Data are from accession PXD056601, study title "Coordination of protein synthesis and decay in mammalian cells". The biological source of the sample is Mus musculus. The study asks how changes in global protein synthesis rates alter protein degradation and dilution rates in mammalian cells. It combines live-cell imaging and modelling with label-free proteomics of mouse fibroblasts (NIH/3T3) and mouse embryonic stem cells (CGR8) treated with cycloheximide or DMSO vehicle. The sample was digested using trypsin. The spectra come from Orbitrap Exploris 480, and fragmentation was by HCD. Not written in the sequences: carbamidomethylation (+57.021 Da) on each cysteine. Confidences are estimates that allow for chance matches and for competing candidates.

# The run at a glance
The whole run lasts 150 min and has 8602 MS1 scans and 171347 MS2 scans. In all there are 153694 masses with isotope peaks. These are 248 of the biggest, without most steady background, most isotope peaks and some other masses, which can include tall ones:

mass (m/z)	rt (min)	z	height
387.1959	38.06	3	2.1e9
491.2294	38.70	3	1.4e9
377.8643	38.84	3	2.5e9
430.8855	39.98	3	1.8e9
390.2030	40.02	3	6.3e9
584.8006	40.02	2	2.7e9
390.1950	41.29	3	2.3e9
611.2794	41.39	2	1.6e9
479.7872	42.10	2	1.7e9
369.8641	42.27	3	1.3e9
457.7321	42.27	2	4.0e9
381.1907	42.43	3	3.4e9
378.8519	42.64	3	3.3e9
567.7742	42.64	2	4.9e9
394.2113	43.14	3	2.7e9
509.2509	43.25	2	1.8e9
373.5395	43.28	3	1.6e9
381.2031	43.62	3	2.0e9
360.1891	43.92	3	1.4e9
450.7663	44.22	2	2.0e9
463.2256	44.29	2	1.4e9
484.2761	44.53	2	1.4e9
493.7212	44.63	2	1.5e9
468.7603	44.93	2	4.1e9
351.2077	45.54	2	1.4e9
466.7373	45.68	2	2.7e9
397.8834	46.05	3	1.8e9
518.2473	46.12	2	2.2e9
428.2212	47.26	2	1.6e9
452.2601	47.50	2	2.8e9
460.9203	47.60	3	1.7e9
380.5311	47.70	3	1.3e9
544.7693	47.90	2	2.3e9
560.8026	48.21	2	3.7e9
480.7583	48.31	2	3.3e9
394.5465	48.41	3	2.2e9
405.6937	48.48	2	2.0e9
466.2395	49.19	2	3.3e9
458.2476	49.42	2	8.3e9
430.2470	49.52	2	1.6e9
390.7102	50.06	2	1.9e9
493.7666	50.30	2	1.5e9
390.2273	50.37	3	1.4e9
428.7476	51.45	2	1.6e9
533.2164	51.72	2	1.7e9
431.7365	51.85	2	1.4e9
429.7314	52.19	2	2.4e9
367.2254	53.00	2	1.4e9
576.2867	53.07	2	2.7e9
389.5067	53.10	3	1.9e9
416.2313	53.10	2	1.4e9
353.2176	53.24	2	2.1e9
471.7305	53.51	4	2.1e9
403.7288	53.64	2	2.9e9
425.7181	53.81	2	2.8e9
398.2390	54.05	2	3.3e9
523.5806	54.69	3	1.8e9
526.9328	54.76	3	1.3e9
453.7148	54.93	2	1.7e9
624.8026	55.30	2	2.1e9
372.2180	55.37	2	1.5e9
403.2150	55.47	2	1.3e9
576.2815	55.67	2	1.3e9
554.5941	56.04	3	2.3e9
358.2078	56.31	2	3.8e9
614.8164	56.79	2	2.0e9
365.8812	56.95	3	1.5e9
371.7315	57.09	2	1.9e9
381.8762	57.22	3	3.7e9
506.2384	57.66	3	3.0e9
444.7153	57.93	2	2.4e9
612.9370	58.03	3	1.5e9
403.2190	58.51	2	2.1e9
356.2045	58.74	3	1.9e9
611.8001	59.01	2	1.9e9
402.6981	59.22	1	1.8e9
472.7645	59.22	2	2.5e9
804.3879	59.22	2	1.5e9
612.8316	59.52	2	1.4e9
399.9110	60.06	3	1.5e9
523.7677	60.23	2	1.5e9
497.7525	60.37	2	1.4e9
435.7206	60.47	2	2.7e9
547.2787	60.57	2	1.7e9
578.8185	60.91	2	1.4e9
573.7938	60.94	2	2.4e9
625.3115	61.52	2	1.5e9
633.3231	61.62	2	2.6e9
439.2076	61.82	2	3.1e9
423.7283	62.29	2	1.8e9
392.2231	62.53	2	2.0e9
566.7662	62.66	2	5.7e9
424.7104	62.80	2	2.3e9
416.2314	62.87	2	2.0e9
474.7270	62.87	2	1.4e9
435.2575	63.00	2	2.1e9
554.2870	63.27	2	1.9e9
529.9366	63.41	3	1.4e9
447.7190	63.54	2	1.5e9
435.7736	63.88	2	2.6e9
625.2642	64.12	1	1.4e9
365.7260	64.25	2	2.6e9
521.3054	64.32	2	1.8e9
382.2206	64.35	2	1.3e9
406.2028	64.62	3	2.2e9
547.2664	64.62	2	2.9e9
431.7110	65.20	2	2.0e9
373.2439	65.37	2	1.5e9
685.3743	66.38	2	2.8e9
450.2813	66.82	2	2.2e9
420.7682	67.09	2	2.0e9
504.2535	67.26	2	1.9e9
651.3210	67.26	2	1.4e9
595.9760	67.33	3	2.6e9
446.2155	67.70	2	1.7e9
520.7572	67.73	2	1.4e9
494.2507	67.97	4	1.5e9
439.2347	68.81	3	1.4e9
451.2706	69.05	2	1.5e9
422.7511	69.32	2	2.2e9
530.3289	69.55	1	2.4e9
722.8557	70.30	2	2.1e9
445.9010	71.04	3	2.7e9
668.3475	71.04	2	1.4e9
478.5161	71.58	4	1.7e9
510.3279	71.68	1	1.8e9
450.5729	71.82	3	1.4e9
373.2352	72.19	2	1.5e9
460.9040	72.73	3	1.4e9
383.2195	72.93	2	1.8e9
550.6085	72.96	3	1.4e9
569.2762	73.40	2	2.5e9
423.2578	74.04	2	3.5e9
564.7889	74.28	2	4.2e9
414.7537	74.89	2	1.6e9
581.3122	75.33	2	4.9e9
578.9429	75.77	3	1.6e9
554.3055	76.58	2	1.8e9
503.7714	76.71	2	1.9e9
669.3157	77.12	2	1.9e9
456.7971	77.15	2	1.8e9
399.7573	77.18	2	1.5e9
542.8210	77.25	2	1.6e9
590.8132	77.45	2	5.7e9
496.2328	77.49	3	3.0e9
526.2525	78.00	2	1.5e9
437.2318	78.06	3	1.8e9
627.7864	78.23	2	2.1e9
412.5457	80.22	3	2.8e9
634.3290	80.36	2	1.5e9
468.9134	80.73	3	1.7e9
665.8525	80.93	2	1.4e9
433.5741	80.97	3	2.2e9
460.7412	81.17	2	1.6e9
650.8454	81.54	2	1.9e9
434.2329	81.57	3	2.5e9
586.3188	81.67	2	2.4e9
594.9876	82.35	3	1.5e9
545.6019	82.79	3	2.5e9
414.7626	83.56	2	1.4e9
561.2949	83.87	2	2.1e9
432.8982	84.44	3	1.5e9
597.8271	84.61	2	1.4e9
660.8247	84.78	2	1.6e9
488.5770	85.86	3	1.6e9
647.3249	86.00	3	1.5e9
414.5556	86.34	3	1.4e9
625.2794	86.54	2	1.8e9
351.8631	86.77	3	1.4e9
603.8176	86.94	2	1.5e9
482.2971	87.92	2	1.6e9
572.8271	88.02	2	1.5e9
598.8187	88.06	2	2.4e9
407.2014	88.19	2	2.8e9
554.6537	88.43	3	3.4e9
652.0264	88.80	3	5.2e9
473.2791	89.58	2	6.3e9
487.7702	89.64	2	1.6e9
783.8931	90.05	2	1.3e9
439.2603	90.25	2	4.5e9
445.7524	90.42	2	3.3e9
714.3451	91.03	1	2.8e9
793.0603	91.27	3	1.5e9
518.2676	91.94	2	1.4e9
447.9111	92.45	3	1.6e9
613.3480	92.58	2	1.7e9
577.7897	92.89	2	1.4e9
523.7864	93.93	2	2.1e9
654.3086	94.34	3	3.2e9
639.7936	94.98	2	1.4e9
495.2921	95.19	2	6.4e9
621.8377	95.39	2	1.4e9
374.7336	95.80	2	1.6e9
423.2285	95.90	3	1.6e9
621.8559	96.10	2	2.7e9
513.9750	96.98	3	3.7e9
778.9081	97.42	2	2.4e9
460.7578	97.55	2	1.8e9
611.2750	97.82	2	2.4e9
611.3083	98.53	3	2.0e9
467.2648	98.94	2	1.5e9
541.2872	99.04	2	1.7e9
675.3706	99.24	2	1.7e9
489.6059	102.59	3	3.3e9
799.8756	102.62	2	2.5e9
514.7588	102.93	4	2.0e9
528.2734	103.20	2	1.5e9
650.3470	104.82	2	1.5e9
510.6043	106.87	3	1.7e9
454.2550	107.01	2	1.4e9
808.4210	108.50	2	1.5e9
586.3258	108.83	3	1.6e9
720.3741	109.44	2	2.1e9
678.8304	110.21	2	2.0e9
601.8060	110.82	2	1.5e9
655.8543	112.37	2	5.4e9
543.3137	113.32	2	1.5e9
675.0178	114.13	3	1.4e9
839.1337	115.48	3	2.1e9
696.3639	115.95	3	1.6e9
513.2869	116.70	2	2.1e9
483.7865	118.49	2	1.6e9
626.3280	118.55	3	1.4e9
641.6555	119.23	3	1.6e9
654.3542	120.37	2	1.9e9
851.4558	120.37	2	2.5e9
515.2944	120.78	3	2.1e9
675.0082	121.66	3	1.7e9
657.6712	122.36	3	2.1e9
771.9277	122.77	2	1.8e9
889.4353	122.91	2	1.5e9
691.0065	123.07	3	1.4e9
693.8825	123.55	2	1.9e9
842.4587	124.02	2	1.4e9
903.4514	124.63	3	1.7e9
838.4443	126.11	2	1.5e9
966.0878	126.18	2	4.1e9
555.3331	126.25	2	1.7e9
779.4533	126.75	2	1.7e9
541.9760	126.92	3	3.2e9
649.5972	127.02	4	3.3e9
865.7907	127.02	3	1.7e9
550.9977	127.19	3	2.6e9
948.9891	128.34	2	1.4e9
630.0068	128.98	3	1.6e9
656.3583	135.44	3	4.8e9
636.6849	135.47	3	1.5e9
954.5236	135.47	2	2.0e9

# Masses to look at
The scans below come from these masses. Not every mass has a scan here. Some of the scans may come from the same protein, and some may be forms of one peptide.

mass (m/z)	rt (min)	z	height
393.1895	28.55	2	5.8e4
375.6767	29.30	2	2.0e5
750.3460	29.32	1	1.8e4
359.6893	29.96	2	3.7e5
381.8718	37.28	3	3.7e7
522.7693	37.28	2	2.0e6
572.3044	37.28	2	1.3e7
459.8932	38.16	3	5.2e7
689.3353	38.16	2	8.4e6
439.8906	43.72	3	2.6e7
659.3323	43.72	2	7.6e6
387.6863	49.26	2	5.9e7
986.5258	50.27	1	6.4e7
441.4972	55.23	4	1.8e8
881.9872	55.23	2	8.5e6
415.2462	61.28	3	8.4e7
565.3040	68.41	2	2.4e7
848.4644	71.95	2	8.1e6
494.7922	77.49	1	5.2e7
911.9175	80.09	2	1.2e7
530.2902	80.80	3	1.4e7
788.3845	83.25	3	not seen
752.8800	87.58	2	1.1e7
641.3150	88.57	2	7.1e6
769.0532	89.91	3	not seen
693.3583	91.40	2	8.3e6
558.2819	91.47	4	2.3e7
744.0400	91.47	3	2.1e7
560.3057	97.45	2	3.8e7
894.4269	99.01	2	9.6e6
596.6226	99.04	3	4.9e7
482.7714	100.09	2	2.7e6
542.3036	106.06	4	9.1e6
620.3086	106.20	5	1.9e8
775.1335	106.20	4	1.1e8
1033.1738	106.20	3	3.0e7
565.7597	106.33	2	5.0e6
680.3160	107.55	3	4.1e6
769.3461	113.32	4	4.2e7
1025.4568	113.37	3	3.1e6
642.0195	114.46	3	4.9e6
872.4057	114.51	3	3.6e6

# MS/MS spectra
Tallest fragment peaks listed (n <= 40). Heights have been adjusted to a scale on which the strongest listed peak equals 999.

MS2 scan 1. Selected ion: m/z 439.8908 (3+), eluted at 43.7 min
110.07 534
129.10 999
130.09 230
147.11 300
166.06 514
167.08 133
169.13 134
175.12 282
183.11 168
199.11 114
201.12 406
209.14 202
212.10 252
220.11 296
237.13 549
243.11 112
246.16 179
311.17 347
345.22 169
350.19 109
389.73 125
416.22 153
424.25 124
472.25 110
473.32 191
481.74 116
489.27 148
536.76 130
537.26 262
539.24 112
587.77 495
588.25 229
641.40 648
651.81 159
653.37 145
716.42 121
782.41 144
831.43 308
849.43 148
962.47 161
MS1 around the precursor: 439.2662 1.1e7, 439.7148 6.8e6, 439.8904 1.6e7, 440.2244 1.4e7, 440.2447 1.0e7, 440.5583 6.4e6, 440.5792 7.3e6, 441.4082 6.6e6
Candidate: LNQMDQDKVAR
Estimated probability: 0.99
Source protein: DNA replication licensing factor MCM2 (Mcm2, P97310)
Peak labels: y1 +R (175.12) | y2 +A (246.16) | y3 +V (345.22) | y4 +K (473.32) | y7 +DQD (831.43) | y7 2+ (416.22) | y8 +M (962.47) | y8 2+ (481.74) | b9 2+ (536.76) | y6-NH3 2+ (350.19) | y9-NH3 2+ (537.26)

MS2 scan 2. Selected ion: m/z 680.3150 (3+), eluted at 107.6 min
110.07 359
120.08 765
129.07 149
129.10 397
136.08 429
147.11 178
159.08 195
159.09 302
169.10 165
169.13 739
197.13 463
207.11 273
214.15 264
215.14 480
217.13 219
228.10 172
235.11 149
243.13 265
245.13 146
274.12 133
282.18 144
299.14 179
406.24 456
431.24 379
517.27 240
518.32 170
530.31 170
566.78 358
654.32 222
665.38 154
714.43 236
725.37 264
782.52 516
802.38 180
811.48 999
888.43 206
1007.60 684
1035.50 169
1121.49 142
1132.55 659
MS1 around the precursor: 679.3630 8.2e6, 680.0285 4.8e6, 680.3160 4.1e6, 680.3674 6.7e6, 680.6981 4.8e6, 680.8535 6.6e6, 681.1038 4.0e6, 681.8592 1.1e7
Candidate: LESFEDWPFYAHGTSPR
Estimated probability: 0.90
Source protein: Baculoviral IAP repeat-containing protein 1b (Naip2, Q9QUK4) (or a close relative)
Peak labels: y5 (517.27) | y6 +H (654.32) | y7 +A (725.37) | y8 +Y (888.43) | y9 +F (1035.50) | y10 +P (1132.55) | y10 2+ (566.78) | b2 +LE (243.13) | a2 (215.14) | immonium H (110.07) | immonium F (120.08) | immonium Y (136.08) | immonium W (159.09)
Likely co-fragmented peptide: ASSAALSCSPVPVPAIVHFK [z=3] - y1 (147.11) | b2 (159.08) | y3 (431.24) | y4 (530.31) | y6 (714.43) | y7 (811.48) | y9 (1007.60)

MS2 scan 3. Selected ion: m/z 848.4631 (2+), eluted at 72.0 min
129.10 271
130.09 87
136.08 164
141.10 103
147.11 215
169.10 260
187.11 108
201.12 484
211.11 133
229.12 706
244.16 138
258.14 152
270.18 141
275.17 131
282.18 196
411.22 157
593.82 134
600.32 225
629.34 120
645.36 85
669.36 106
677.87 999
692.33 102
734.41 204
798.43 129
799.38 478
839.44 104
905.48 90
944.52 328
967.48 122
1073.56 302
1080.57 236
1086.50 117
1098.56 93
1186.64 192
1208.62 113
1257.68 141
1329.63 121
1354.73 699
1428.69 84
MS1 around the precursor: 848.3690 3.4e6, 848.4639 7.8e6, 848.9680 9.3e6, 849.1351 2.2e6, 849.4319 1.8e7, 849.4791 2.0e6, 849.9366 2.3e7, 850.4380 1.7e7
Candidate: EVLPALEGNKEQIQK
Estimated probability: 0.99
Source protein: Prefoldin subunit 2 (Pfdn2, O70591)
Peak labels: y1 +K (147.11) | y2 +Q (275.17) | y5 +EQI (645.36) | y8 +GNK (944.52) | y9 +E (1073.56) | y10 +L (1186.64) | y10 2+ (593.82) | y11 +A (1257.68) | y11 2+ (629.34) | y12 +P (1354.73) | y12 2+ (677.87) | y13 2+ +L (734.41) | b2 +EV (229.12) | y1-H2O (129.10) | y1-NH3 (130.09) | y2-NH3 (258.14) | y12-NH3 2+ (669.36) | b2-H2O (211.11) | a2 (201.12) | PA-CO internal (141.10) | PA internal (169.10) | LPA internal (282.18) | PALE internal (411.22)
Likely co-fragmented peptide: GVIVDKDFSHPQMPK [z=2] - y2 (244.16) | b3 (270.18) | y5 (600.32) | y9 (1086.50) | b10 (1098.56) | y11 (1329.63) | y12 (1428.69)

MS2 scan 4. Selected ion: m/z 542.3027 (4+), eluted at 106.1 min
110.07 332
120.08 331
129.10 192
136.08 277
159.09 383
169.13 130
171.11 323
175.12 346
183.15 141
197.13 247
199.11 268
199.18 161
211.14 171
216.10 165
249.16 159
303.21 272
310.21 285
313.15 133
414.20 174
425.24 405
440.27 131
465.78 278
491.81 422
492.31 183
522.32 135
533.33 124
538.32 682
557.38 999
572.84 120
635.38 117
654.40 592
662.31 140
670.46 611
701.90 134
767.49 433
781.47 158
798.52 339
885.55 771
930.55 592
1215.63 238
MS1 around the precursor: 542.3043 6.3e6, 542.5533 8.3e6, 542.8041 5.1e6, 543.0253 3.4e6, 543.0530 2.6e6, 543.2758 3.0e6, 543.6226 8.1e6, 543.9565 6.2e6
Candidate: LPVIDPESGNTLYILTHKR
Estimated probability: 0.99
Source protein: 5'-AMP-activated protein kinase subunit gamma-1 (Prkag1, O54950)
Peak labels: y1 +R (175.12) | y2 +K (303.21) | y3 +H (440.27) | y5 +LT (654.40) | y6 +I (767.49) | y7 +Y (930.55) | y7 2+ (465.78) | y8 2+ +L (522.32) | y9 2+ +T (572.84) | y12 2+ +SGN (701.90) | b2 +LP (211.14) | b3 +V (310.21) | b5 +ID (538.32) | b6 +P (635.38) | a2 (183.15) | PV-CO internal (169.13) | PV internal (197.13) | NT internal (216.10) | PVID internal (425.24) | immonium H (110.07) | immonium Y (136.08)

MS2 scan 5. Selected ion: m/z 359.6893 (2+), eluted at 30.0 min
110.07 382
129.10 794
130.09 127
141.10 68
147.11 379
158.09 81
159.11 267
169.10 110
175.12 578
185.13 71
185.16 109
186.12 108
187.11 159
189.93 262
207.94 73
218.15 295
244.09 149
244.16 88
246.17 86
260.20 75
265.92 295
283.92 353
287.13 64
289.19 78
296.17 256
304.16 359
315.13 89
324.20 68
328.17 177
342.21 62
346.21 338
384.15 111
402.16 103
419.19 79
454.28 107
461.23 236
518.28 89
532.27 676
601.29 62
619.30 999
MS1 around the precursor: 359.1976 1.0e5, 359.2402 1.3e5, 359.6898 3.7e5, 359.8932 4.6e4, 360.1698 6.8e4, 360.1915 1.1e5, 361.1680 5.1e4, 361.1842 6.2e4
Candidate: VSADGAAK
Estimated probability: 0.99
Source protein: Non-histone chromosomal protein HMG-14 (Hmgn1, P18608)
Peak labels: y1 +K (147.11) | y2 +A (218.15) | y3 +A (289.19) | y4 +G (346.21) | y5 +D (461.23) | y6 +A (532.27) | y7 +S (619.30) | b2 +VS (187.11) | y1-H2O (129.10) | y1-NH3 (130.09) | y7-H2O (601.29) | b2-H2O (169.10) | a2 (159.11) | ADG internal (244.09) | ADGA internal (315.13)

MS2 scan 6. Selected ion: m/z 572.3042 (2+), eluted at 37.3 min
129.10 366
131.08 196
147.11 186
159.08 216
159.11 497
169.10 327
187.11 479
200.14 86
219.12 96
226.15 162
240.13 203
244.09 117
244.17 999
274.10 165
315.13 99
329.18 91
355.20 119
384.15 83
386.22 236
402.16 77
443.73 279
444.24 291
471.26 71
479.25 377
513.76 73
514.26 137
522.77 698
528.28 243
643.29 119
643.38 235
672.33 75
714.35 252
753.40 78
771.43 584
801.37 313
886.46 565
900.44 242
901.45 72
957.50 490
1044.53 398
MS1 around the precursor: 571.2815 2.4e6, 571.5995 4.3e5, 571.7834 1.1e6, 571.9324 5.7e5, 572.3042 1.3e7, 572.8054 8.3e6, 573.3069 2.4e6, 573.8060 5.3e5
Relative to scan 5, this peptide measures about 425.23 Da heavier. The peaks in common include that scan's b2 and y1. Moved by the same mass: that scan's y2 to 643.38 (y6 here), y4 to 771.43 (y8 here), y5 to 886.46 (y9 here), y6 to 957.50 (y10 here), y7 to 1044.53 (y11 here).
Candidate: VSADGAAKAEPK
Estimated probability: 0.99
Source protein: Non-histone chromosomal protein HMG-14 (Hmgn1, P18608)
Peak labels: y1 +K (147.11) | y2 +P (244.17) | y4 +AE (444.24) | y6 +AK (643.38) | y8 +GA (771.43) | y8 2+ (386.22) | y9 +D (886.46) | y9 2+ (443.73) | y10 +A (957.50) | y10 2+ (479.25) | y11 +S (1044.53) | y11 2+ (522.77) | b2 +VS (187.11) | b10 (900.44) | y1-H2O (129.10) | y2-H2O (226.15) | y3-H2O (355.20) | y11-H2O 2+ (513.76) | b2-H2O (169.10) | b3-H2O (240.13) | a2 (159.11) | SA-CO internal (131.08) | SA internal (159.08) | AK internal (200.14) | ADG internal (244.09) | SAD internal (274.10) | ADGA internal (315.13) | KAE internal (329.18)

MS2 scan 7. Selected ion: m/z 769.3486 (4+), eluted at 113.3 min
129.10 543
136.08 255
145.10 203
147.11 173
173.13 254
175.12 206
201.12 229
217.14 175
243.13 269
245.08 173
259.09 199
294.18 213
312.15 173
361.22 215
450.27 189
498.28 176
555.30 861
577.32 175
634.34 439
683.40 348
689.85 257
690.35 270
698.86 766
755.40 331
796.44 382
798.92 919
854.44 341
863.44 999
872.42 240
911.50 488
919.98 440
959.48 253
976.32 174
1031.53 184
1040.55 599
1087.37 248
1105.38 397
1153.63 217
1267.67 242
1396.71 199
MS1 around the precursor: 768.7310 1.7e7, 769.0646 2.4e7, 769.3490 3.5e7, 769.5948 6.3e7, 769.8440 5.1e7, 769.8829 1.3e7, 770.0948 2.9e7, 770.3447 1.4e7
Candidate: ATEDGEEDEEMIESIENLEDLKGHSVR
Estimated probability: 0.99
Source protein: DNA replication licensing factor MCM2 (Mcm2, P97310)
Peak labels: y1 +R (175.12) | y3 +SV (361.22) | y4 +H (498.28) | y5 +G (555.30) | y6 +K (683.40) | y8 +DL (911.50) | y9 +E (1040.55) | y10 +L (1153.63) | y10 2+ (577.32) | y11 +N (1267.67) | y11 2+ (634.34) | y12 +E (1396.71) | y12 2+ (698.86) | y13 2+ +I (755.40) | y14 2+ +S (798.92) | y15 2+ +E (863.44) | y16 2+ +I (919.98) | b9 (976.32) | b10 +E (1105.38) | y12-H2O 2+ (689.85) | y12-NH3 2+ (690.35) | y15-H2O 2+ (854.44) | b10-H2O (1087.37) | a2 (145.10) | SI-CO internal (173.13) | SI internal (201.12) | IE internal (243.13) | ED internal (245.08) | EE internal (259.09)

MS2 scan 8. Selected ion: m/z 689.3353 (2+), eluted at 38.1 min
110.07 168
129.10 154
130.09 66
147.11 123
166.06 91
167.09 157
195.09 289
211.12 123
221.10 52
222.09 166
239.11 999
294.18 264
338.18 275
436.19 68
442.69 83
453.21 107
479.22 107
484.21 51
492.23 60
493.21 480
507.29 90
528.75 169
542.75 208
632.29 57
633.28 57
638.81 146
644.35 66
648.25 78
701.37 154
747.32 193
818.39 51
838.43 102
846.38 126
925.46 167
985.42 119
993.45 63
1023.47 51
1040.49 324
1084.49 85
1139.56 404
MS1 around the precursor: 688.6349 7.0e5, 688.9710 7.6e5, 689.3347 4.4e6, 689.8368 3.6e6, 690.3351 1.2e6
Candidate: THVDSHGHNVFK
Estimated probability: 0.99
Source protein: DNA replication licensing factor MCM2 (Mcm2, P97310)
Peak labels: y1 +K (147.11) | y2 +F (294.18) | y4 +NV (507.29) | y5 +H (644.35) | y6 +G (701.37) | y7 +H (838.43) | y8 +S (925.46) | y9 +D (1040.49) | y10 +V (1139.56) | y11 2+ +H (638.81) | b2 +TH (239.11) | b3 +V (338.18) | b4 +D (453.21) | b8 2+ (436.19) | b9 +N (985.42) | b9 2+ (493.21) | b10 +V (1084.49) | b10 2+ (542.75) | y1-H2O (129.10) | y1-NH3 (130.09) | b2-H2O (221.10) | b9-H2O 2+ (484.21) | a2 (211.12) | HG-CO internal (167.09) | HG internal (195.09) | immonium H (110.07)

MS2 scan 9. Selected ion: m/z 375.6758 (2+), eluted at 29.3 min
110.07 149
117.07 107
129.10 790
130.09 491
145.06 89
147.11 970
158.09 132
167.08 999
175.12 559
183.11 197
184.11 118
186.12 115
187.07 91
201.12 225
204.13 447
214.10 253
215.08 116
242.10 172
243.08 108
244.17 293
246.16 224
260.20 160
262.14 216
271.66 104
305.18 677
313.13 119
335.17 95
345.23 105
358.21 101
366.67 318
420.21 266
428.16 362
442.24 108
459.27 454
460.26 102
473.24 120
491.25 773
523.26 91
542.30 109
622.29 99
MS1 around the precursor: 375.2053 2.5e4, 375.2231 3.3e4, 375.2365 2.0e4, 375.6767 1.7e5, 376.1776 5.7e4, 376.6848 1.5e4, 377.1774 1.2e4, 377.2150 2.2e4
Candidate: QMADTGK
Estimated probability: 0.99
Source protein: Heterogeneous nuclear ribonucleoprotein U (Hnrnpu, Q8VEK3)
Peak labels: y1 +K (147.11) | y2 +G (204.13) | y3 +T (305.18) | y4 +D (420.21) | y5 +A (491.25) | y6 +M (622.29) | y1-H2O (129.10) | y1-NH3 (130.09) | y2-H2O (186.12) | y5-H2O (473.24) | b2-H2O (242.10) | b2-NH3 (243.08) | b3-H2O (313.13) | b4-H2O (428.16) | precursor-H2O 2+ (366.67) | AD internal (187.07)

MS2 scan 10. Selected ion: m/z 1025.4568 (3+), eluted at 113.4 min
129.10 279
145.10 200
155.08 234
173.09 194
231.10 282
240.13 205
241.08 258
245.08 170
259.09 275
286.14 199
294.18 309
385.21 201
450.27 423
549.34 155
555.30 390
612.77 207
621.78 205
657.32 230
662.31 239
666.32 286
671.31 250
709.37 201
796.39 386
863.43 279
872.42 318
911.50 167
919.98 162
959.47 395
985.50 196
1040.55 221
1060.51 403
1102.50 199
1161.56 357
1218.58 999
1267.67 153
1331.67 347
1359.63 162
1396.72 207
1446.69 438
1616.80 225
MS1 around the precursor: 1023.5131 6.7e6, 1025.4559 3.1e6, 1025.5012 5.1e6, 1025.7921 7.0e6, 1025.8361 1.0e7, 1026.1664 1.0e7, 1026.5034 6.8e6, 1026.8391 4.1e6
Same neutral mass as scan 7, at another charge and at about the same time. The peaks in common include that scan's y5, y8, y9, y11, y12, y15 2+ and y16 2+.
Candidate: ATEDGEEDEEMIESIENLEDLKGHSVR
Estimated probability: 0.90
Source protein: DNA replication licensing factor MCM2 (Mcm2, P97310)
Peak labels: y5 (555.30) | y8 +DLK (911.50) | y9 +E (1040.55) | y11 +NL (1267.67) | y12 +E (1396.72) | y15 2+ +ESI (863.43) | y16 2+ +I (919.98) | y17 2+ +M (985.50) | b2 +AT (173.09) | b2-H2O (155.08) | a2 (145.10)

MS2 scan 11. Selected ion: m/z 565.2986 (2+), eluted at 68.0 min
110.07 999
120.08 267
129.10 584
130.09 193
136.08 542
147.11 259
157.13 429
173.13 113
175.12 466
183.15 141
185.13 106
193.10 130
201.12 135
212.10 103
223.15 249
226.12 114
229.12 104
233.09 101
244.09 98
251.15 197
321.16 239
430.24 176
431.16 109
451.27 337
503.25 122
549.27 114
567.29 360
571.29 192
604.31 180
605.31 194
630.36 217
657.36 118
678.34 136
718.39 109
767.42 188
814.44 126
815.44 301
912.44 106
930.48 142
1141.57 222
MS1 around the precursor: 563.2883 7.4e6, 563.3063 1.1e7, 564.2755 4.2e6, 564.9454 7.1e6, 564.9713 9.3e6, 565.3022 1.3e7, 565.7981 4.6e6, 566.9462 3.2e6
Candidate: ISDPLTSSPGR
Estimated probability: 0.90
Source protein: DNA replication licensing factor MCM2 (Mcm2, P97310)
Peak labels: y1 +R (175.12) | y5 (503.25) | y6 +T (604.31) | y8 +PL (814.44) | b2 +IS (201.12) | y9-NH3 (912.44) | a2 (173.13)

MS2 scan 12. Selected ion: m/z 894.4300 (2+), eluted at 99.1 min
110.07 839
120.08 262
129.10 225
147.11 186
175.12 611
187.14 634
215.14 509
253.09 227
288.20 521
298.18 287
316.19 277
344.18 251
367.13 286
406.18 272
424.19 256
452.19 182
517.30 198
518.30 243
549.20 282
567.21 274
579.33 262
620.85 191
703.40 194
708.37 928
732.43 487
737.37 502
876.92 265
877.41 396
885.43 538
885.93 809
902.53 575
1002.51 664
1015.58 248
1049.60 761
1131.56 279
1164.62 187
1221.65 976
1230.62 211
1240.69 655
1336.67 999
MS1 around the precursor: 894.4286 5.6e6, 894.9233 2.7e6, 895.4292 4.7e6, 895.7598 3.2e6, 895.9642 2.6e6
Candidate: EANHDGDFGITLTELR
Estimated probability: 0.99
Source protein: Plasma membrane calcium-transporting ATPase 1 (Atp2b1, G5E829)
Peak labels: y1 +R (175.12) | y2 +L (288.20) | y4 +TE (518.30) | y6 +TL (732.43) | y8 +GI (902.53) | y9 +F (1049.60) | y10 +D (1164.62) | y11 +G (1221.65) | y12 +D (1336.67) | y13 2+ +H (737.37) | b4 (452.19) | b5 +D (567.21) | b5-H2O (549.20) | a4 (424.19) | precursor-H2O 2+ (885.43) | IT-CO internal (187.14) | IT internal (215.14) | HD internal (253.09) | TLT-H2O internal (298.18) | TLT internal (316.19) | LTE internal (344.18) | immonium H (110.07) | immonium F (120.08) | precursor-H2O 2+ iso1 (885.93)

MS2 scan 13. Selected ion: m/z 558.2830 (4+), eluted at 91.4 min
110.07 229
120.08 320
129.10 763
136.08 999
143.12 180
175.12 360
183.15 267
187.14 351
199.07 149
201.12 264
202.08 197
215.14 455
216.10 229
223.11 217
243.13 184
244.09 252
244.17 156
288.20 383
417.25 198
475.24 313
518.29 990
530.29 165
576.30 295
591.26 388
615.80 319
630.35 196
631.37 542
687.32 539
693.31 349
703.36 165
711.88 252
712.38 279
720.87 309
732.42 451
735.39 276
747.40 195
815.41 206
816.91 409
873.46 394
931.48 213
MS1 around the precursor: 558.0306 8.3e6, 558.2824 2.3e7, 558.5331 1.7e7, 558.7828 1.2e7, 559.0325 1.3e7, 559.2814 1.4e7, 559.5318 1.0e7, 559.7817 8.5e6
Against scan 12, this peptide measures about 442.26 Da heavier. Recurring here: scan 12's y1, y2, y4 and y6.
Candidate: NSLKEANHDGDFGITLTELR
Estimated probability: 0.90
Source protein: Plasma membrane calcium-transporting ATPase 1 (Atp2b1, G5E829)
Peak labels: y1 +R (175.12) | y2 +L (288.20) | y3 +E (417.25) | y4 +T (518.29) | y5 +L (631.37) | y6 +T (732.42) | b2 +NS (202.08) | b11 2+ (591.26) | b13 2+ +FG (693.31) | immonium H (110.07) | immonium F (120.08)

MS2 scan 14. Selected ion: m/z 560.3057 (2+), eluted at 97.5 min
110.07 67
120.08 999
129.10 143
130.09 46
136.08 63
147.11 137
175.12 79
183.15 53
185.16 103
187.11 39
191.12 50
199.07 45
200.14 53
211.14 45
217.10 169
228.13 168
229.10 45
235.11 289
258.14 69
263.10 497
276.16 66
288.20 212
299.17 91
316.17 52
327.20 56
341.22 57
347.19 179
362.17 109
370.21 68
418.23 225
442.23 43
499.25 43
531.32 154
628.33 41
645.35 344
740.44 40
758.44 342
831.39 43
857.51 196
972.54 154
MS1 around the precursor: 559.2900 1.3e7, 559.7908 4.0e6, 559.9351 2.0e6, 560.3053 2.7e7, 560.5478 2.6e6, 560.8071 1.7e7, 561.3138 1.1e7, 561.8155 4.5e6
Candidate: FDVINLAAEK
Estimated probability: 0.99
Source protein: 5'-AMP-activated protein kinase subunit gamma-1 (Prkag1, O54950) (or a close relative)
Peak labels: y1 +K (147.11) | y2 +E (276.16) | y3 +A (347.19) | y4 +A (418.23) | y5 +L (531.32) | y6 +N (645.35) | y7 +I (758.44) | y8 +V (857.51) | y9 +D (972.54) | b2 +FD (263.10) | b3 +V (362.17) | y1-H2O (129.10) | y1-NH3 (130.09) | y2-H2O (258.14) | y6-NH3 (628.33) | a2 (235.11) | IN-CO internal (200.14) | IN internal (228.13) | NLA internal (299.17) | VIN internal (327.20) | INL internal (341.22) | NLAA internal (370.21) | DVIN internal (442.23) | immonium F (120.08)

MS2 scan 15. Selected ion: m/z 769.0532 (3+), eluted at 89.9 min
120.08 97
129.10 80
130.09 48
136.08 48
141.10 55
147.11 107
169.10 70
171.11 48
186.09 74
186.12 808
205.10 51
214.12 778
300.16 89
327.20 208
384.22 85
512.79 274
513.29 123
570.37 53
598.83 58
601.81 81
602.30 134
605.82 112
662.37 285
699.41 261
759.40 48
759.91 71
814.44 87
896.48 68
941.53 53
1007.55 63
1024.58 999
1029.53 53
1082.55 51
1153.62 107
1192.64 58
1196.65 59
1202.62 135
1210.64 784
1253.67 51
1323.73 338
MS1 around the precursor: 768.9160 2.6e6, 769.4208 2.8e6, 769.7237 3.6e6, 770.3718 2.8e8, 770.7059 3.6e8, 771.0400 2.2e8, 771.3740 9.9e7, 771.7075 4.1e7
Candidate: FGAQQDTIEIPEKDLMDKAR
Estimated probability: 0.60
Source protein: DNA replication licensing factor MCM2 (Mcm2, P97310), if the peptide is right
Peak labels: y10 (1202.62) | y10 2+ (601.81) | b2 +FG (205.10) | y5-H2O (602.30) | immonium F (120.08)

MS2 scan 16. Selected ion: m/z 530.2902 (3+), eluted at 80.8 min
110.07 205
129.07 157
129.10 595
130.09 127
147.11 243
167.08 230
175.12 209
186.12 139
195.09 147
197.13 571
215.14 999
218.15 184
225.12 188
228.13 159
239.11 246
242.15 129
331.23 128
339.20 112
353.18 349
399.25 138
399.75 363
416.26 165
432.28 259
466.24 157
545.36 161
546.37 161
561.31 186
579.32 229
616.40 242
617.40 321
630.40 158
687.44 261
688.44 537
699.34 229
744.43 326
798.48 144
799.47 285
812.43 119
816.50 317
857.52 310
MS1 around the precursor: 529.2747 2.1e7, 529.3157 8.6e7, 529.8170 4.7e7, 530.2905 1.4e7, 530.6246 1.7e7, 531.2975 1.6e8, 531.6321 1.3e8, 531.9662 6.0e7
Candidate: QMADTGKLNTLLQR
Estimated probability: 0.90
Source protein: Heterogeneous nuclear ribonucleoprotein U (Hnrnpu, Q8VEK3)
Peak labels: y1 +R (175.12) | y3 +LQ (416.26) | y5 +TL (630.40) | y6 +N (744.43) | y7 +L (857.52)
Likely co-fragmented peptide: EIQAALTLAK [z=2] - y1 (147.11) | y2 (218.15) | y3 (331.23) | y4 (432.28) | y5 (545.36) | y6 (616.40) | y7 (687.44)

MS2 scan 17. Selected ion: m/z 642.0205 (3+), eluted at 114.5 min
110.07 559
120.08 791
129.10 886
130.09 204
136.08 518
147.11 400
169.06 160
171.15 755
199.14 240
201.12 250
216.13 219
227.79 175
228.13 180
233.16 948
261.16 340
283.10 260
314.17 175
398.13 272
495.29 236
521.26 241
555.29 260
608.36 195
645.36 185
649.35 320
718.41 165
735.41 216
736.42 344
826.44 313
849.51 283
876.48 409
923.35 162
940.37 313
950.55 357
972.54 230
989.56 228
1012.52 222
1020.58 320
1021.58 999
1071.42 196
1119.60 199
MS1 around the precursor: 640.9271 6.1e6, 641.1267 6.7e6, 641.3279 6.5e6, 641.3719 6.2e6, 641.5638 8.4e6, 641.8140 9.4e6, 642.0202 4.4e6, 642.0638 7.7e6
Against scan 14, the neutral mass is about 804.44 Da heavier. Recurring here: that scan's y1, y6 and y9.
Candidate: VVDIYSKFDVINLAAEK
Estimated probability: 0.90
Source protein: 5'-AMP-activated protein kinase subunit gamma-1 (Prkag1, O54950) (or a close relative)
Peak labels: y1 +K (147.11) | y6 (645.36) | y9 +DVI (972.54) | y10 +F (1119.60) | b2 +VV (199.14) | b3 +D (314.17) | y1-H2O (129.10) | y1-NH3 (130.09) | a2 (171.15) | immonium F (120.08) | immonium Y (136.08)

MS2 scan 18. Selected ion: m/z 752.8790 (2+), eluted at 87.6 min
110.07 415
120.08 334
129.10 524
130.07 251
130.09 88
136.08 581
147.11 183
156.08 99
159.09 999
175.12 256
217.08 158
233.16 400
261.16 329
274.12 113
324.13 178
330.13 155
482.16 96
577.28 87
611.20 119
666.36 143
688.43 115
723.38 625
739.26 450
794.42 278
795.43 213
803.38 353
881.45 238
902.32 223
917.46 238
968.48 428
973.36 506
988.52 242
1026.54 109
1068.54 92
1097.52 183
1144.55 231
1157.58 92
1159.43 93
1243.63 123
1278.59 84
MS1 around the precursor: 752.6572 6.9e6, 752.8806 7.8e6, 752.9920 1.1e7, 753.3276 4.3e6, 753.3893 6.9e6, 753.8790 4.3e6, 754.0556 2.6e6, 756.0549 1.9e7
Candidate: EGHLMDTLYAQVK
Estimated probability: 0.90
Source protein: Partitioning defective 3 homolog (Pard3, Q99NH2)
Peak labels: y1 +K (147.11) | y9 (1068.54) | b3 +EGH (324.13) | y1-H2O (129.10) | y1-NH3 (130.09) | immonium H (110.07) | immonium Y (136.08)

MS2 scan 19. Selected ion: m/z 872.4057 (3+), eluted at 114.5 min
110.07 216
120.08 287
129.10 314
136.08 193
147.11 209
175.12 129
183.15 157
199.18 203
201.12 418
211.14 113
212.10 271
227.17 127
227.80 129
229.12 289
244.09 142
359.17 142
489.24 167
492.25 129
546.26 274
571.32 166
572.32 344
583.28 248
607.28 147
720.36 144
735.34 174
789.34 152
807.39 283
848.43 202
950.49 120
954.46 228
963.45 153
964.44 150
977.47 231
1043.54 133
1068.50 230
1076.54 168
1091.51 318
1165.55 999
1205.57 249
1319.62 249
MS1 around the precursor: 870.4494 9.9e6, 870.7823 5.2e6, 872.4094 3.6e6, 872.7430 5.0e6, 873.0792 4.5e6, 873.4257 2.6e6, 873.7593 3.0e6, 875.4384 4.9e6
Candidate: VEPVGHADTGLENMPNFSLDDMVK
Estimated probability: 0.99
Source protein: Partitioning defective 3 homolog (Pard3, Q99NH2)
Peak labels: y1 +K (147.11) | y4 +DMV (492.25) | y5 +D (607.28) | y6 +L (720.36) | y7 +S (807.39) | y8 +F (954.46) | y9 +N (1068.50) | y10 +P (1165.55) | y10 2+ (583.28) | b2 +VE (229.12) | b10 (963.45) | b11 +L (1076.54) | b12 +E (1205.57) | b13 +N (1319.62) | y1-H2O (129.10) | a2 (201.12) | PN internal (212.10) | EN internal (244.09) | PNF internal (359.17) | immonium H (110.07) | immonium F (120.08)

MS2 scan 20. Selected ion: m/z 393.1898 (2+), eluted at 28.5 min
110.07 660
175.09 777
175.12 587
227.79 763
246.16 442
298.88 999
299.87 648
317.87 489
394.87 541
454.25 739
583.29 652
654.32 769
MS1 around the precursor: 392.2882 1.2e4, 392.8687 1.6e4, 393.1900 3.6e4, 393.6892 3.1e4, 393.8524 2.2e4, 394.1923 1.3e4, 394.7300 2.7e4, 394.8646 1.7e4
Candidate: MAEAHAR
Estimated probability: 0.95
Source protein: DNA replication licensing factor MCM2 (Mcm2, P97310)
Peak labels: y1 +R (175.12) | y2 +A (246.16) | y4 +AH (454.25) | y5 +E (583.29) | y6 +A (654.32) | a2 (175.09) | immonium H (110.07)

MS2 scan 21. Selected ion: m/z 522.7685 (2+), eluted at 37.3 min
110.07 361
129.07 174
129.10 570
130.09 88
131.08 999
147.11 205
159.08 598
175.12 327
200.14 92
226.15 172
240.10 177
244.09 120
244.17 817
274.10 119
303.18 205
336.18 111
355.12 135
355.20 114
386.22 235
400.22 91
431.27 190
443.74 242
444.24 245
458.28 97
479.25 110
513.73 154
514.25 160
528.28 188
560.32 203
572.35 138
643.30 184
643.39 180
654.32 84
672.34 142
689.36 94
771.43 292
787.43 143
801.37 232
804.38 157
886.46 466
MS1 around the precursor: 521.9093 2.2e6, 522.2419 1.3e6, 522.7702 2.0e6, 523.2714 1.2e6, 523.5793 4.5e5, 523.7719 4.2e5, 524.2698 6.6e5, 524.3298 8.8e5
Relative to scan 6, the neutral mass is about 99.07 Da lighter. The two peak together, so the shorter may have broken off the longer in the ion source. Recurring here: that scan's y1, y2, y4, y8, y8 2+, y9, y9 2+ and y10 2+. Shifted by that mass: that scan's b10 to 801.37 (b9 here).
Candidate: SADGAAKAEPK
Estimated probability: 0.99
Source protein: Non-histone chromosomal protein HMG-14 (Hmgn1, P18608)
Peak labels: y1 +K (147.11) | y2 +P (244.17) | y4 +AE (444.24) | y8 (771.43) | y8 2+ (386.22) | y9 +D (886.46) | y9 2+ (443.74) | y10 2+ +A (479.25) | b2 +SA (159.08) | b3 +D (274.10) | b8 (672.34) | b9 +E (801.37) | y1-H2O (129.10) | y1-NH3 (130.09) | y2-H2O (226.15) | y3-H2O (355.20) | b8-H2O (654.32) | a2 (131.08) | precursor-NH3 2+ (514.25) | GA internal (129.07) | AK internal (200.14) | ADG internal (244.09)

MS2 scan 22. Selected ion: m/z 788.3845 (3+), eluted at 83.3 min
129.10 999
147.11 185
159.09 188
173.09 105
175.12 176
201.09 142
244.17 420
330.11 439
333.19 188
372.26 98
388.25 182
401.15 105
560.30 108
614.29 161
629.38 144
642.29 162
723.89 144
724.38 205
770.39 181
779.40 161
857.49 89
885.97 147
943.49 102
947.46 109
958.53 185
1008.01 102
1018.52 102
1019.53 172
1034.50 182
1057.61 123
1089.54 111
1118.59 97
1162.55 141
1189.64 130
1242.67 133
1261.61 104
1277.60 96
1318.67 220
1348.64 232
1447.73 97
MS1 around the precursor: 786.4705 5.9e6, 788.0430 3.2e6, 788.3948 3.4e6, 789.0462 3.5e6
Candidate: unassigned

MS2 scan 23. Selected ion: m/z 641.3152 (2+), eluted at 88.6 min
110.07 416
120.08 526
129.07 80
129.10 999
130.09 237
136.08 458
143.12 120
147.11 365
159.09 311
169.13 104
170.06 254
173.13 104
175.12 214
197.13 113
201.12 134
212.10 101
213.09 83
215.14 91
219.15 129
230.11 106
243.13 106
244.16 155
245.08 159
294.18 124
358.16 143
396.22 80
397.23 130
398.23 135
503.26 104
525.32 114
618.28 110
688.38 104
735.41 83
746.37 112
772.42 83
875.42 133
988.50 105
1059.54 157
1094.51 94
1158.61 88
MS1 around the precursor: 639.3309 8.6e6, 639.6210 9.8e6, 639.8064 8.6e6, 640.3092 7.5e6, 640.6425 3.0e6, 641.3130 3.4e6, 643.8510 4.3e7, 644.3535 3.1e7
Candidate: unassigned

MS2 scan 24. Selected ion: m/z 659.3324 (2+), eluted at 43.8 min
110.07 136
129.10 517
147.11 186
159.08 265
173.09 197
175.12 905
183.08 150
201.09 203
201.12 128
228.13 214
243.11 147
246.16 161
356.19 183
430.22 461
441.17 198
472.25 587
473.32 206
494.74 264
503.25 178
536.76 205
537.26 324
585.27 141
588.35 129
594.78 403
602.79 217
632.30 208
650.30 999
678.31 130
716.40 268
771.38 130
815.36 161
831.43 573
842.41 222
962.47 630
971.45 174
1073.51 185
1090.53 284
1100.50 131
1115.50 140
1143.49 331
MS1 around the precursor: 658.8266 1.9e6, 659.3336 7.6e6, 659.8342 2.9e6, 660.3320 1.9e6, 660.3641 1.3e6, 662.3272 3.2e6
The same neutral mass as scan 1, in a different charge state and at about the same time. The peaks in common include scan 1's b9 2+, y1, y2, y4, y7 and y8.
Candidate: LNQMDQDKVAR
Estimated probability: 0.99
Source protein: DNA replication licensing factor MCM2 (Mcm2, P97310)
Peak labels: y1 +R (175.12) | y2 +A (246.16) | y4 +KV (473.32) | y5 +D (588.35) | y6 +Q (716.40) | y7 +D (831.43) | y8 +M (962.47) | y9 +Q (1090.53) | y10 2+ +N (602.79) | b2 +LN (228.13) | b3 +Q (356.19) | b9 2+ (536.76) | y9-NH3 (1073.51) | y9-NH3 2+ (537.26)

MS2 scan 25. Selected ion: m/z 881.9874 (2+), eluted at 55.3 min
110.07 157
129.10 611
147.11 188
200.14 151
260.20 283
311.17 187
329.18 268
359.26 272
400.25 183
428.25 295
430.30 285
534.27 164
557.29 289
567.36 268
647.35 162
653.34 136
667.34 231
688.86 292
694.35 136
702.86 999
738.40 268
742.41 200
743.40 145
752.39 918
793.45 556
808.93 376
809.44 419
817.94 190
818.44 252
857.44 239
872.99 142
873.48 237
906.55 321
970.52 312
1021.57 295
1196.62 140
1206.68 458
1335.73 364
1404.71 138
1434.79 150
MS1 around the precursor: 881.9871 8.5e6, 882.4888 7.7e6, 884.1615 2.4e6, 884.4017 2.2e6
Candidate: KAEVEGKDLPEHAVLK
Estimated probability: 0.99
Source protein: Heterogeneous nuclear ribonucleoprotein U (Hnrnpu, Q8VEK3)
Peak labels: y1 +K (147.11) | y2 +L (260.20) | y3 +V (359.26) | y4 +A (430.30) | y5 +H (567.36) | y7 +PE (793.45) | y8 +L (906.55) | y9 +D (1021.57) | y11 +GK (1206.68) | y12 +E (1335.73) | y13 +V (1434.79) | y15 2+ +AE (817.94) | b2 +KA (200.14) | b3 +E (329.18) | b4 +V (428.25) | b5 +E (557.29) | b7 +GK (742.41) | b8 +D (857.44) | b9 +L (970.52) | b11 +PE (1196.62) | b12 2+ +H (667.34) | b13 +A (1404.71) | b13 2+ (702.86) | b14 2+ +V (752.39) | b15 2+ +L (808.93) | y1-H2O (129.10) | b3-H2O (311.17) | b13-NH3 2+ (694.35) | a4 (400.25) | precursor-H2O 2+ (872.99) | PEHAV internal (534.27) | PEHAVL internal (647.35) | immonium H (110.07) | b15 2+ iso1 (809.44) | y15 2+ iso1 (818.44) | precursor-H2O 2+ iso1 (873.48)

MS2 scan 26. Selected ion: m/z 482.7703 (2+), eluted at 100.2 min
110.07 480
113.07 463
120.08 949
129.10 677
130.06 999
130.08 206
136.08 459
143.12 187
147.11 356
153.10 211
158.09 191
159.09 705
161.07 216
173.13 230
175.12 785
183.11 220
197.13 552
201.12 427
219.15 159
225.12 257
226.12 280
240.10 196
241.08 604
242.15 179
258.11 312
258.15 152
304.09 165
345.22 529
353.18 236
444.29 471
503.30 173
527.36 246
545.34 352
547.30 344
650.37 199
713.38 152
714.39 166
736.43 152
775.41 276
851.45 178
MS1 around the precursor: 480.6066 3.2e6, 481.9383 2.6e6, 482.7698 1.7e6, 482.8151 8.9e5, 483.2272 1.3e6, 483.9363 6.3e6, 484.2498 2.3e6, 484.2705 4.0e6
Candidate: IDFSLIEK
Estimated probability: 0.60
Could also be: LSLLEDFK (prob. 0.30)
Another sequence also explains some of the peaks.
Source protein: Baculoviral IAP repeat-containing protein 1b (Naip2, Q9QUK4), if the peptide is right
Peak labels (first sequence): y1 +K (147.11) | y6 (736.43) | y7 +D (851.45) | y1-H2O (129.10) | y1-NH3 (130.08) | y2-H2O (258.15) | a2 (201.12) | immonium F (120.08)
Likely co-fragmented peptide: KLDQLDWTVGLR [z=3] - y1 (175.12) | y3 (345.22) | y4 (444.29) | y5 (545.34) | b6 (713.38)

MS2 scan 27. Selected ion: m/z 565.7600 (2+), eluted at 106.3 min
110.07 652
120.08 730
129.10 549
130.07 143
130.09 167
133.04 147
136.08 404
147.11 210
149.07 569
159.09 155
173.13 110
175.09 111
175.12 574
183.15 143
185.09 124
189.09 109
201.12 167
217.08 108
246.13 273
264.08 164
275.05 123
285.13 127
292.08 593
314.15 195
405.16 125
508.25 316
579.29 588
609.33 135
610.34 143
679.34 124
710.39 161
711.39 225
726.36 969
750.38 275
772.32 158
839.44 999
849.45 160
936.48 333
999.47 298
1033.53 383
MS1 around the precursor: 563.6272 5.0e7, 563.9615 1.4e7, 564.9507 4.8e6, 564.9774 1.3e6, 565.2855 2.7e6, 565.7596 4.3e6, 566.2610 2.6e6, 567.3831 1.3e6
Candidate: MCLFAGFQ(+0.98)R
Estimated probability: 0.95
Source protein: Heterogeneous nuclear ribonucleoprotein U (Hnrnpu, Q8VEK3)
Peak labels: y1 +R (175.12) | y4 +GFQ(+0.98) (508.25) | y5 +A (579.29) | y6 +F (726.36) | y7 +L (839.44) | y8 +C (999.47) | b2 +MC (292.08) | b3 +L (405.16) | a2 (264.08) | immonium F (120.08) | immonium C(cam) (133.04)

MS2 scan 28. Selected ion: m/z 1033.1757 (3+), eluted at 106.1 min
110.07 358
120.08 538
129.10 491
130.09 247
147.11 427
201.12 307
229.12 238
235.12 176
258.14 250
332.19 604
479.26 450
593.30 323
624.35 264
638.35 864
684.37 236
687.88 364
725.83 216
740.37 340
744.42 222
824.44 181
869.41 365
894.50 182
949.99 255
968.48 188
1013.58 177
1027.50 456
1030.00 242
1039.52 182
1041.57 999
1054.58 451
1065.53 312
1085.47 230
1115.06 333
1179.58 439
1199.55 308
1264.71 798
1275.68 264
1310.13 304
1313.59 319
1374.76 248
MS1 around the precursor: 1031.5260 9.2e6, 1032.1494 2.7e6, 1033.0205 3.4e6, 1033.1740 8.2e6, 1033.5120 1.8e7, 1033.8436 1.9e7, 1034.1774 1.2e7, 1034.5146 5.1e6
Candidate: EVLADRPLFPHVLCHNCAVEFNFGQK
Estimated probability: 0.99
Source protein: Heterogeneous nuclear ribonucleoprotein U (Hnrnpu, Q8VEK3)
Peak labels: y1 +K (147.11) | y3 +GQ (332.19) | y4 +F (479.26) | y5 +N (593.30) | y6 +F (740.37) | y7 +E (869.41) | y8 +V (968.48) | y9 +A (1039.52) | y10 +C (1199.55) | y11 +N (1313.59) | y12 2+ +H (725.83) | b2 +EV (229.12) | b6 (684.37) | b8 +PL (894.50) | b9 +F (1041.57) | b11 +PH (1275.68) | b11 2+ (638.35) | b12 +V (1374.76) | b12 2+ (687.88) | b13 2+ +L (744.42) | b14 2+ +C (824.44) | b16 2+ +HN (949.99) | b17 2+ +C (1030.00) | b18 2+ +A (1065.53) | b19 2+ +V (1115.06) | b20 2+ +E (1179.58) | b22 2+ +FN (1310.13) | y1-H2O (129.10) | y1-NH3 (130.09) | y2-NH3 (258.14) | a2 (201.12) | a9 (1013.58) | precursor-NH3 3+ (1027.50) | PH internal (235.12) | immonium H (110.07) | immonium F (120.08)

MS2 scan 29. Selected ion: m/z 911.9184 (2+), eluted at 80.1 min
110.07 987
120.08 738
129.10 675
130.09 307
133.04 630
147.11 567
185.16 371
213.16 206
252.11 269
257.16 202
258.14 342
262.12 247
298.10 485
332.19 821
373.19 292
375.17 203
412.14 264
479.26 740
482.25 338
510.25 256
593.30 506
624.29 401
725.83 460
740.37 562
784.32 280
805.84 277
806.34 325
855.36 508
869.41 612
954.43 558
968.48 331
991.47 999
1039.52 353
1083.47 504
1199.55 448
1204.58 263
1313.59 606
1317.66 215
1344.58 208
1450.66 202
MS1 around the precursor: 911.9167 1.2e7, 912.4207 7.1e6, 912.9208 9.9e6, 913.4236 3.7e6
Compared with scan 28, the neutral mass is about 1274.68 Da lighter. The peaks in common include scan 28's y5, y6, y7, y8, y9, y10, y11 and y12 2+.
Candidate: VLCHNCAVEFNFGQK
Estimated probability: 0.99
Source protein: Heterogeneous nuclear ribonucleoprotein U (Hnrnpu, Q8VEK3)
Peak labels: y1 +K (147.11) | y3 +GQ (332.19) | y4 +F (479.26) | y5 +N (593.30) | y6 +F (740.37) | y7 +E (869.41) | y8 +V (968.48) | y9 +A (1039.52) | y10 +C (1199.55) | y11 +N (1313.59) | y12 +H (1450.66) | y12 2+ (725.83) | y13 2+ +C (805.84) | b2 +VL (213.16) | b3 +C (373.19) | b4 +H (510.25) | b5 +N (624.29) | b6 +C (784.32) | b7 +A (855.36) | b8 +V (954.43) | b9 +E (1083.47) | b11 +FN (1344.58) | y1-H2O (129.10) | y1-NH3 (130.09) | y2-H2O (257.16) | y2-NH3 (258.14) | a2 (185.16) | a4 (482.25) | HN internal (252.11) | FN internal (262.12) | CH internal (298.10) | CHN internal (412.14) | immonium H (110.07) | immonium F (120.08) | immonium C(cam) (133.04) | y13 2+ iso1 (806.34)

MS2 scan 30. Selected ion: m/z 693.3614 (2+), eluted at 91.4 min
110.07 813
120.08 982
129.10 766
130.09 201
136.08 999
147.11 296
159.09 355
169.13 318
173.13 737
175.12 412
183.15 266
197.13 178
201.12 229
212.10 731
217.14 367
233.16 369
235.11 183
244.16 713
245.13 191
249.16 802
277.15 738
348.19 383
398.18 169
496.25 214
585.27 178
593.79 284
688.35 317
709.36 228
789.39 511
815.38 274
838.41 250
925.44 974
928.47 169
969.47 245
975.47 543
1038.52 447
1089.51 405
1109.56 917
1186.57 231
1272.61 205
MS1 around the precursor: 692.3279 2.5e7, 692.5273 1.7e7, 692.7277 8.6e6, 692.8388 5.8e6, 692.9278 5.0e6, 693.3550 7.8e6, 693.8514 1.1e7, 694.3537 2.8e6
Candidate: IYALSENVSSFR
Estimated probability: 0.90
Source protein: UV radiation resistance-associated protein (Uvrag, Q8K245)
Peak labels: y1 +R (175.12) | y4 +SSF (496.25) | y6 +NV (709.36) | y7 +E (838.41) | y8 +S (925.44) | y9 +L (1038.52) | y10 +A (1109.56) | y11 +Y (1272.61) | b2 +IY (277.15) | b3 +A (348.19) | a2 (249.16) | LS-CO internal (173.13) | LS internal (201.12) | YA internal (235.11) | immonium F (120.08) | immonium Y (136.08)

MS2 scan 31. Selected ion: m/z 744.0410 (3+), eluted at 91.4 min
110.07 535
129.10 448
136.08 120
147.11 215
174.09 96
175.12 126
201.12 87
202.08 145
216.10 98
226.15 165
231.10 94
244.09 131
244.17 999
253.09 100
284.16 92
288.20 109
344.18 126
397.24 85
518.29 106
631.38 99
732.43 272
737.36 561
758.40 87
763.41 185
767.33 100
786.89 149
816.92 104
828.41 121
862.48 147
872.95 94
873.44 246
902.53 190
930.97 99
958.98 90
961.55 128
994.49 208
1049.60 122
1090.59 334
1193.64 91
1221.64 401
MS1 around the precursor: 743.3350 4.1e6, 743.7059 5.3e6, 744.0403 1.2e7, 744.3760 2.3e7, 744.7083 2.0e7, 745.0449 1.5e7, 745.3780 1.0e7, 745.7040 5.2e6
Same neutral mass as scan 13, in a different charge state and at about the same time. Shared peaks include that scan's b2, y1, y2, y4, y5 and y6.
Candidate: NSLKEANHDGDFGITLTELR
Estimated probability: 0.99
Source protein: Plasma membrane calcium-transporting ATPase 1 (Atp2b1, G5E829)
Peak labels: y1 +R (175.12) | y2 +L (288.20) | y4 +TE (518.29) | y5 +L (631.38) | y6 +T (732.43) | y8 +GI (902.53) | y9 +F (1049.60) | b2 +NS (202.08) | a2 (174.09) | LTE internal (344.18) | immonium H (110.07)

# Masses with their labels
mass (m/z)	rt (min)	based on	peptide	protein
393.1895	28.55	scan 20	MAEAHAR	Mcm2
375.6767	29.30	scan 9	QMADTGK	Hnrnpu
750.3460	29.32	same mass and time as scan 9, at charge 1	QMADTGK	Hnrnpu
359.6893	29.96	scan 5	VSADGAAK	Hmgn1
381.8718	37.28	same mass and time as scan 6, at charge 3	VSADGAAKAEPK	Hmgn1
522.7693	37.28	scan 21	SADGAAKAEPK	Hmgn1
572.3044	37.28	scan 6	VSADGAAKAEPK	Hmgn1
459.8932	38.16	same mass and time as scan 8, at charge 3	THVDSHGHNVFK	Mcm2
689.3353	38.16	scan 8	THVDSHGHNVFK	Mcm2
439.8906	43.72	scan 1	LNQMDQDKVAR	Mcm2
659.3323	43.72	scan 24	LNQMDQDKVAR	Mcm2
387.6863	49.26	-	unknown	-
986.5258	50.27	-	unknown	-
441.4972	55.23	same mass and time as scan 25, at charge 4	KAEVEGKDLPEHAVLK	Hnrnpu
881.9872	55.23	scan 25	KAEVEGKDLPEHAVLK	Hnrnpu
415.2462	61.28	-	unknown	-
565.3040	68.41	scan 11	ISDPLTSSPGR	Mcm2
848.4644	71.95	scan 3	EVLPALEGNKEQIQK	Pfdn2
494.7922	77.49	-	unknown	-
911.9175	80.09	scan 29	VLCHNCAVEFNFGQK	Hnrnpu
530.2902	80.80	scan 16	QMADTGKLNTLLQR	Hnrnpu
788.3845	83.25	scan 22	unknown	-
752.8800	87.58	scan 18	EGHLMDTLYAQVK	Pard3
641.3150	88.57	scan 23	unknown	-
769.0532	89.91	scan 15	FGAQQDTIEIPEKDLMDKAR (uncertain)	Mcm2, if the peptide is right
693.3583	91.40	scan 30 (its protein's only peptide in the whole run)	IYALSENVSSFR	Uvrag (rests on one peptide)
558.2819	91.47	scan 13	NSLKEANHDGDFGITLTELR	Atp2b1
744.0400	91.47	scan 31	NSLKEANHDGDFGITLTELR	Atp2b1
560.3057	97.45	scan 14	FDVINLAAEK	Prkag1 (or a close relative)
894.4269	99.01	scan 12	EANHDGDFGITLTELR	Atp2b1
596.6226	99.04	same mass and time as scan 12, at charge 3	EANHDGDFGITLTELR	Atp2b1
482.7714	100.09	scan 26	IDFSLIEK (uncertain)	Naip2, if the peptide is right
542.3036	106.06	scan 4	LPVIDPESGNTLYILTHKR	Prkag1
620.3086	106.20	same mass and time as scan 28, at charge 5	EVLADRPLFPHVLCHNCAVEFNFGQK	Hnrnpu
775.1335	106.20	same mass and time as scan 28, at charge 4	EVLADRPLFPHVLCHNCAVEFNFGQK	Hnrnpu
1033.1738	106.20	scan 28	EVLADRPLFPHVLCHNCAVEFNFGQK	Hnrnpu
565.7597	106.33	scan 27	MCLFAGFQ(+0.98)R	Hnrnpu
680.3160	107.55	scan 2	LESFEDWPFYAHGTSPR	Naip2 (or a close relative)
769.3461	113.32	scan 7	ATEDGEEDEEMIESIENLEDLKGHSVR	Mcm2
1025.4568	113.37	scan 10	ATEDGEEDEEMIESIENLEDLKGHSVR	Mcm2
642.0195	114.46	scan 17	VVDIYSKFDVINLAAEK	Prkag1 (or a close relative)
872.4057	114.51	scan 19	VEPVGHADTGLENMPNFSLDDMVK	Pard3

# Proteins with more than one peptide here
- Scans 1, 7, 8, 10, 11, 20 and 24: 5 peptides of DNA replication licensing factor MCM2 (Mcm2, P97310). These scans cover residues 20-30, 157-183, 205-216, 735-745 and 773-779 of its 904 residues. Scan 15 may belong here too.
- Scans 4, 14 and 17: 3 peptides of 5'-AMP-activated protein kinase subunit gamma-1 (Prkag1, O54950). These scans cover residues 152-170 and 236-252 of its 330 residues. 2 of the peptides could also come from a close relative.
- Scans 5, 6 and 21: 3 peptides of Non-histone chromosomal protein HMG-14 (Hmgn1, P18608). These scans cover residues 6-17 of its 96 residues.
- Scans 9, 16, 25, 27, 28 and 29: 6 peptides of Heterogeneous nuclear ribonucleoprotein U (Hnrnpu, Q8VEK3). These scans cover residues 413-438, 521-534, 569-577 and 596-611 of its 800 residues.
- Scans 12, 13 and 31: 2 peptides of Plasma membrane calcium-transporting ATPase 1 (Atp2b1, G5E829). These scans cover residues 16-35 of its 1220 residues.
- Scans 18 and 19: 2 peptides of Partitioning defective 3 homolog (Pard3, Q99NH2). These scans cover residues 250-273 and 1115-1127 of its 1333 residues.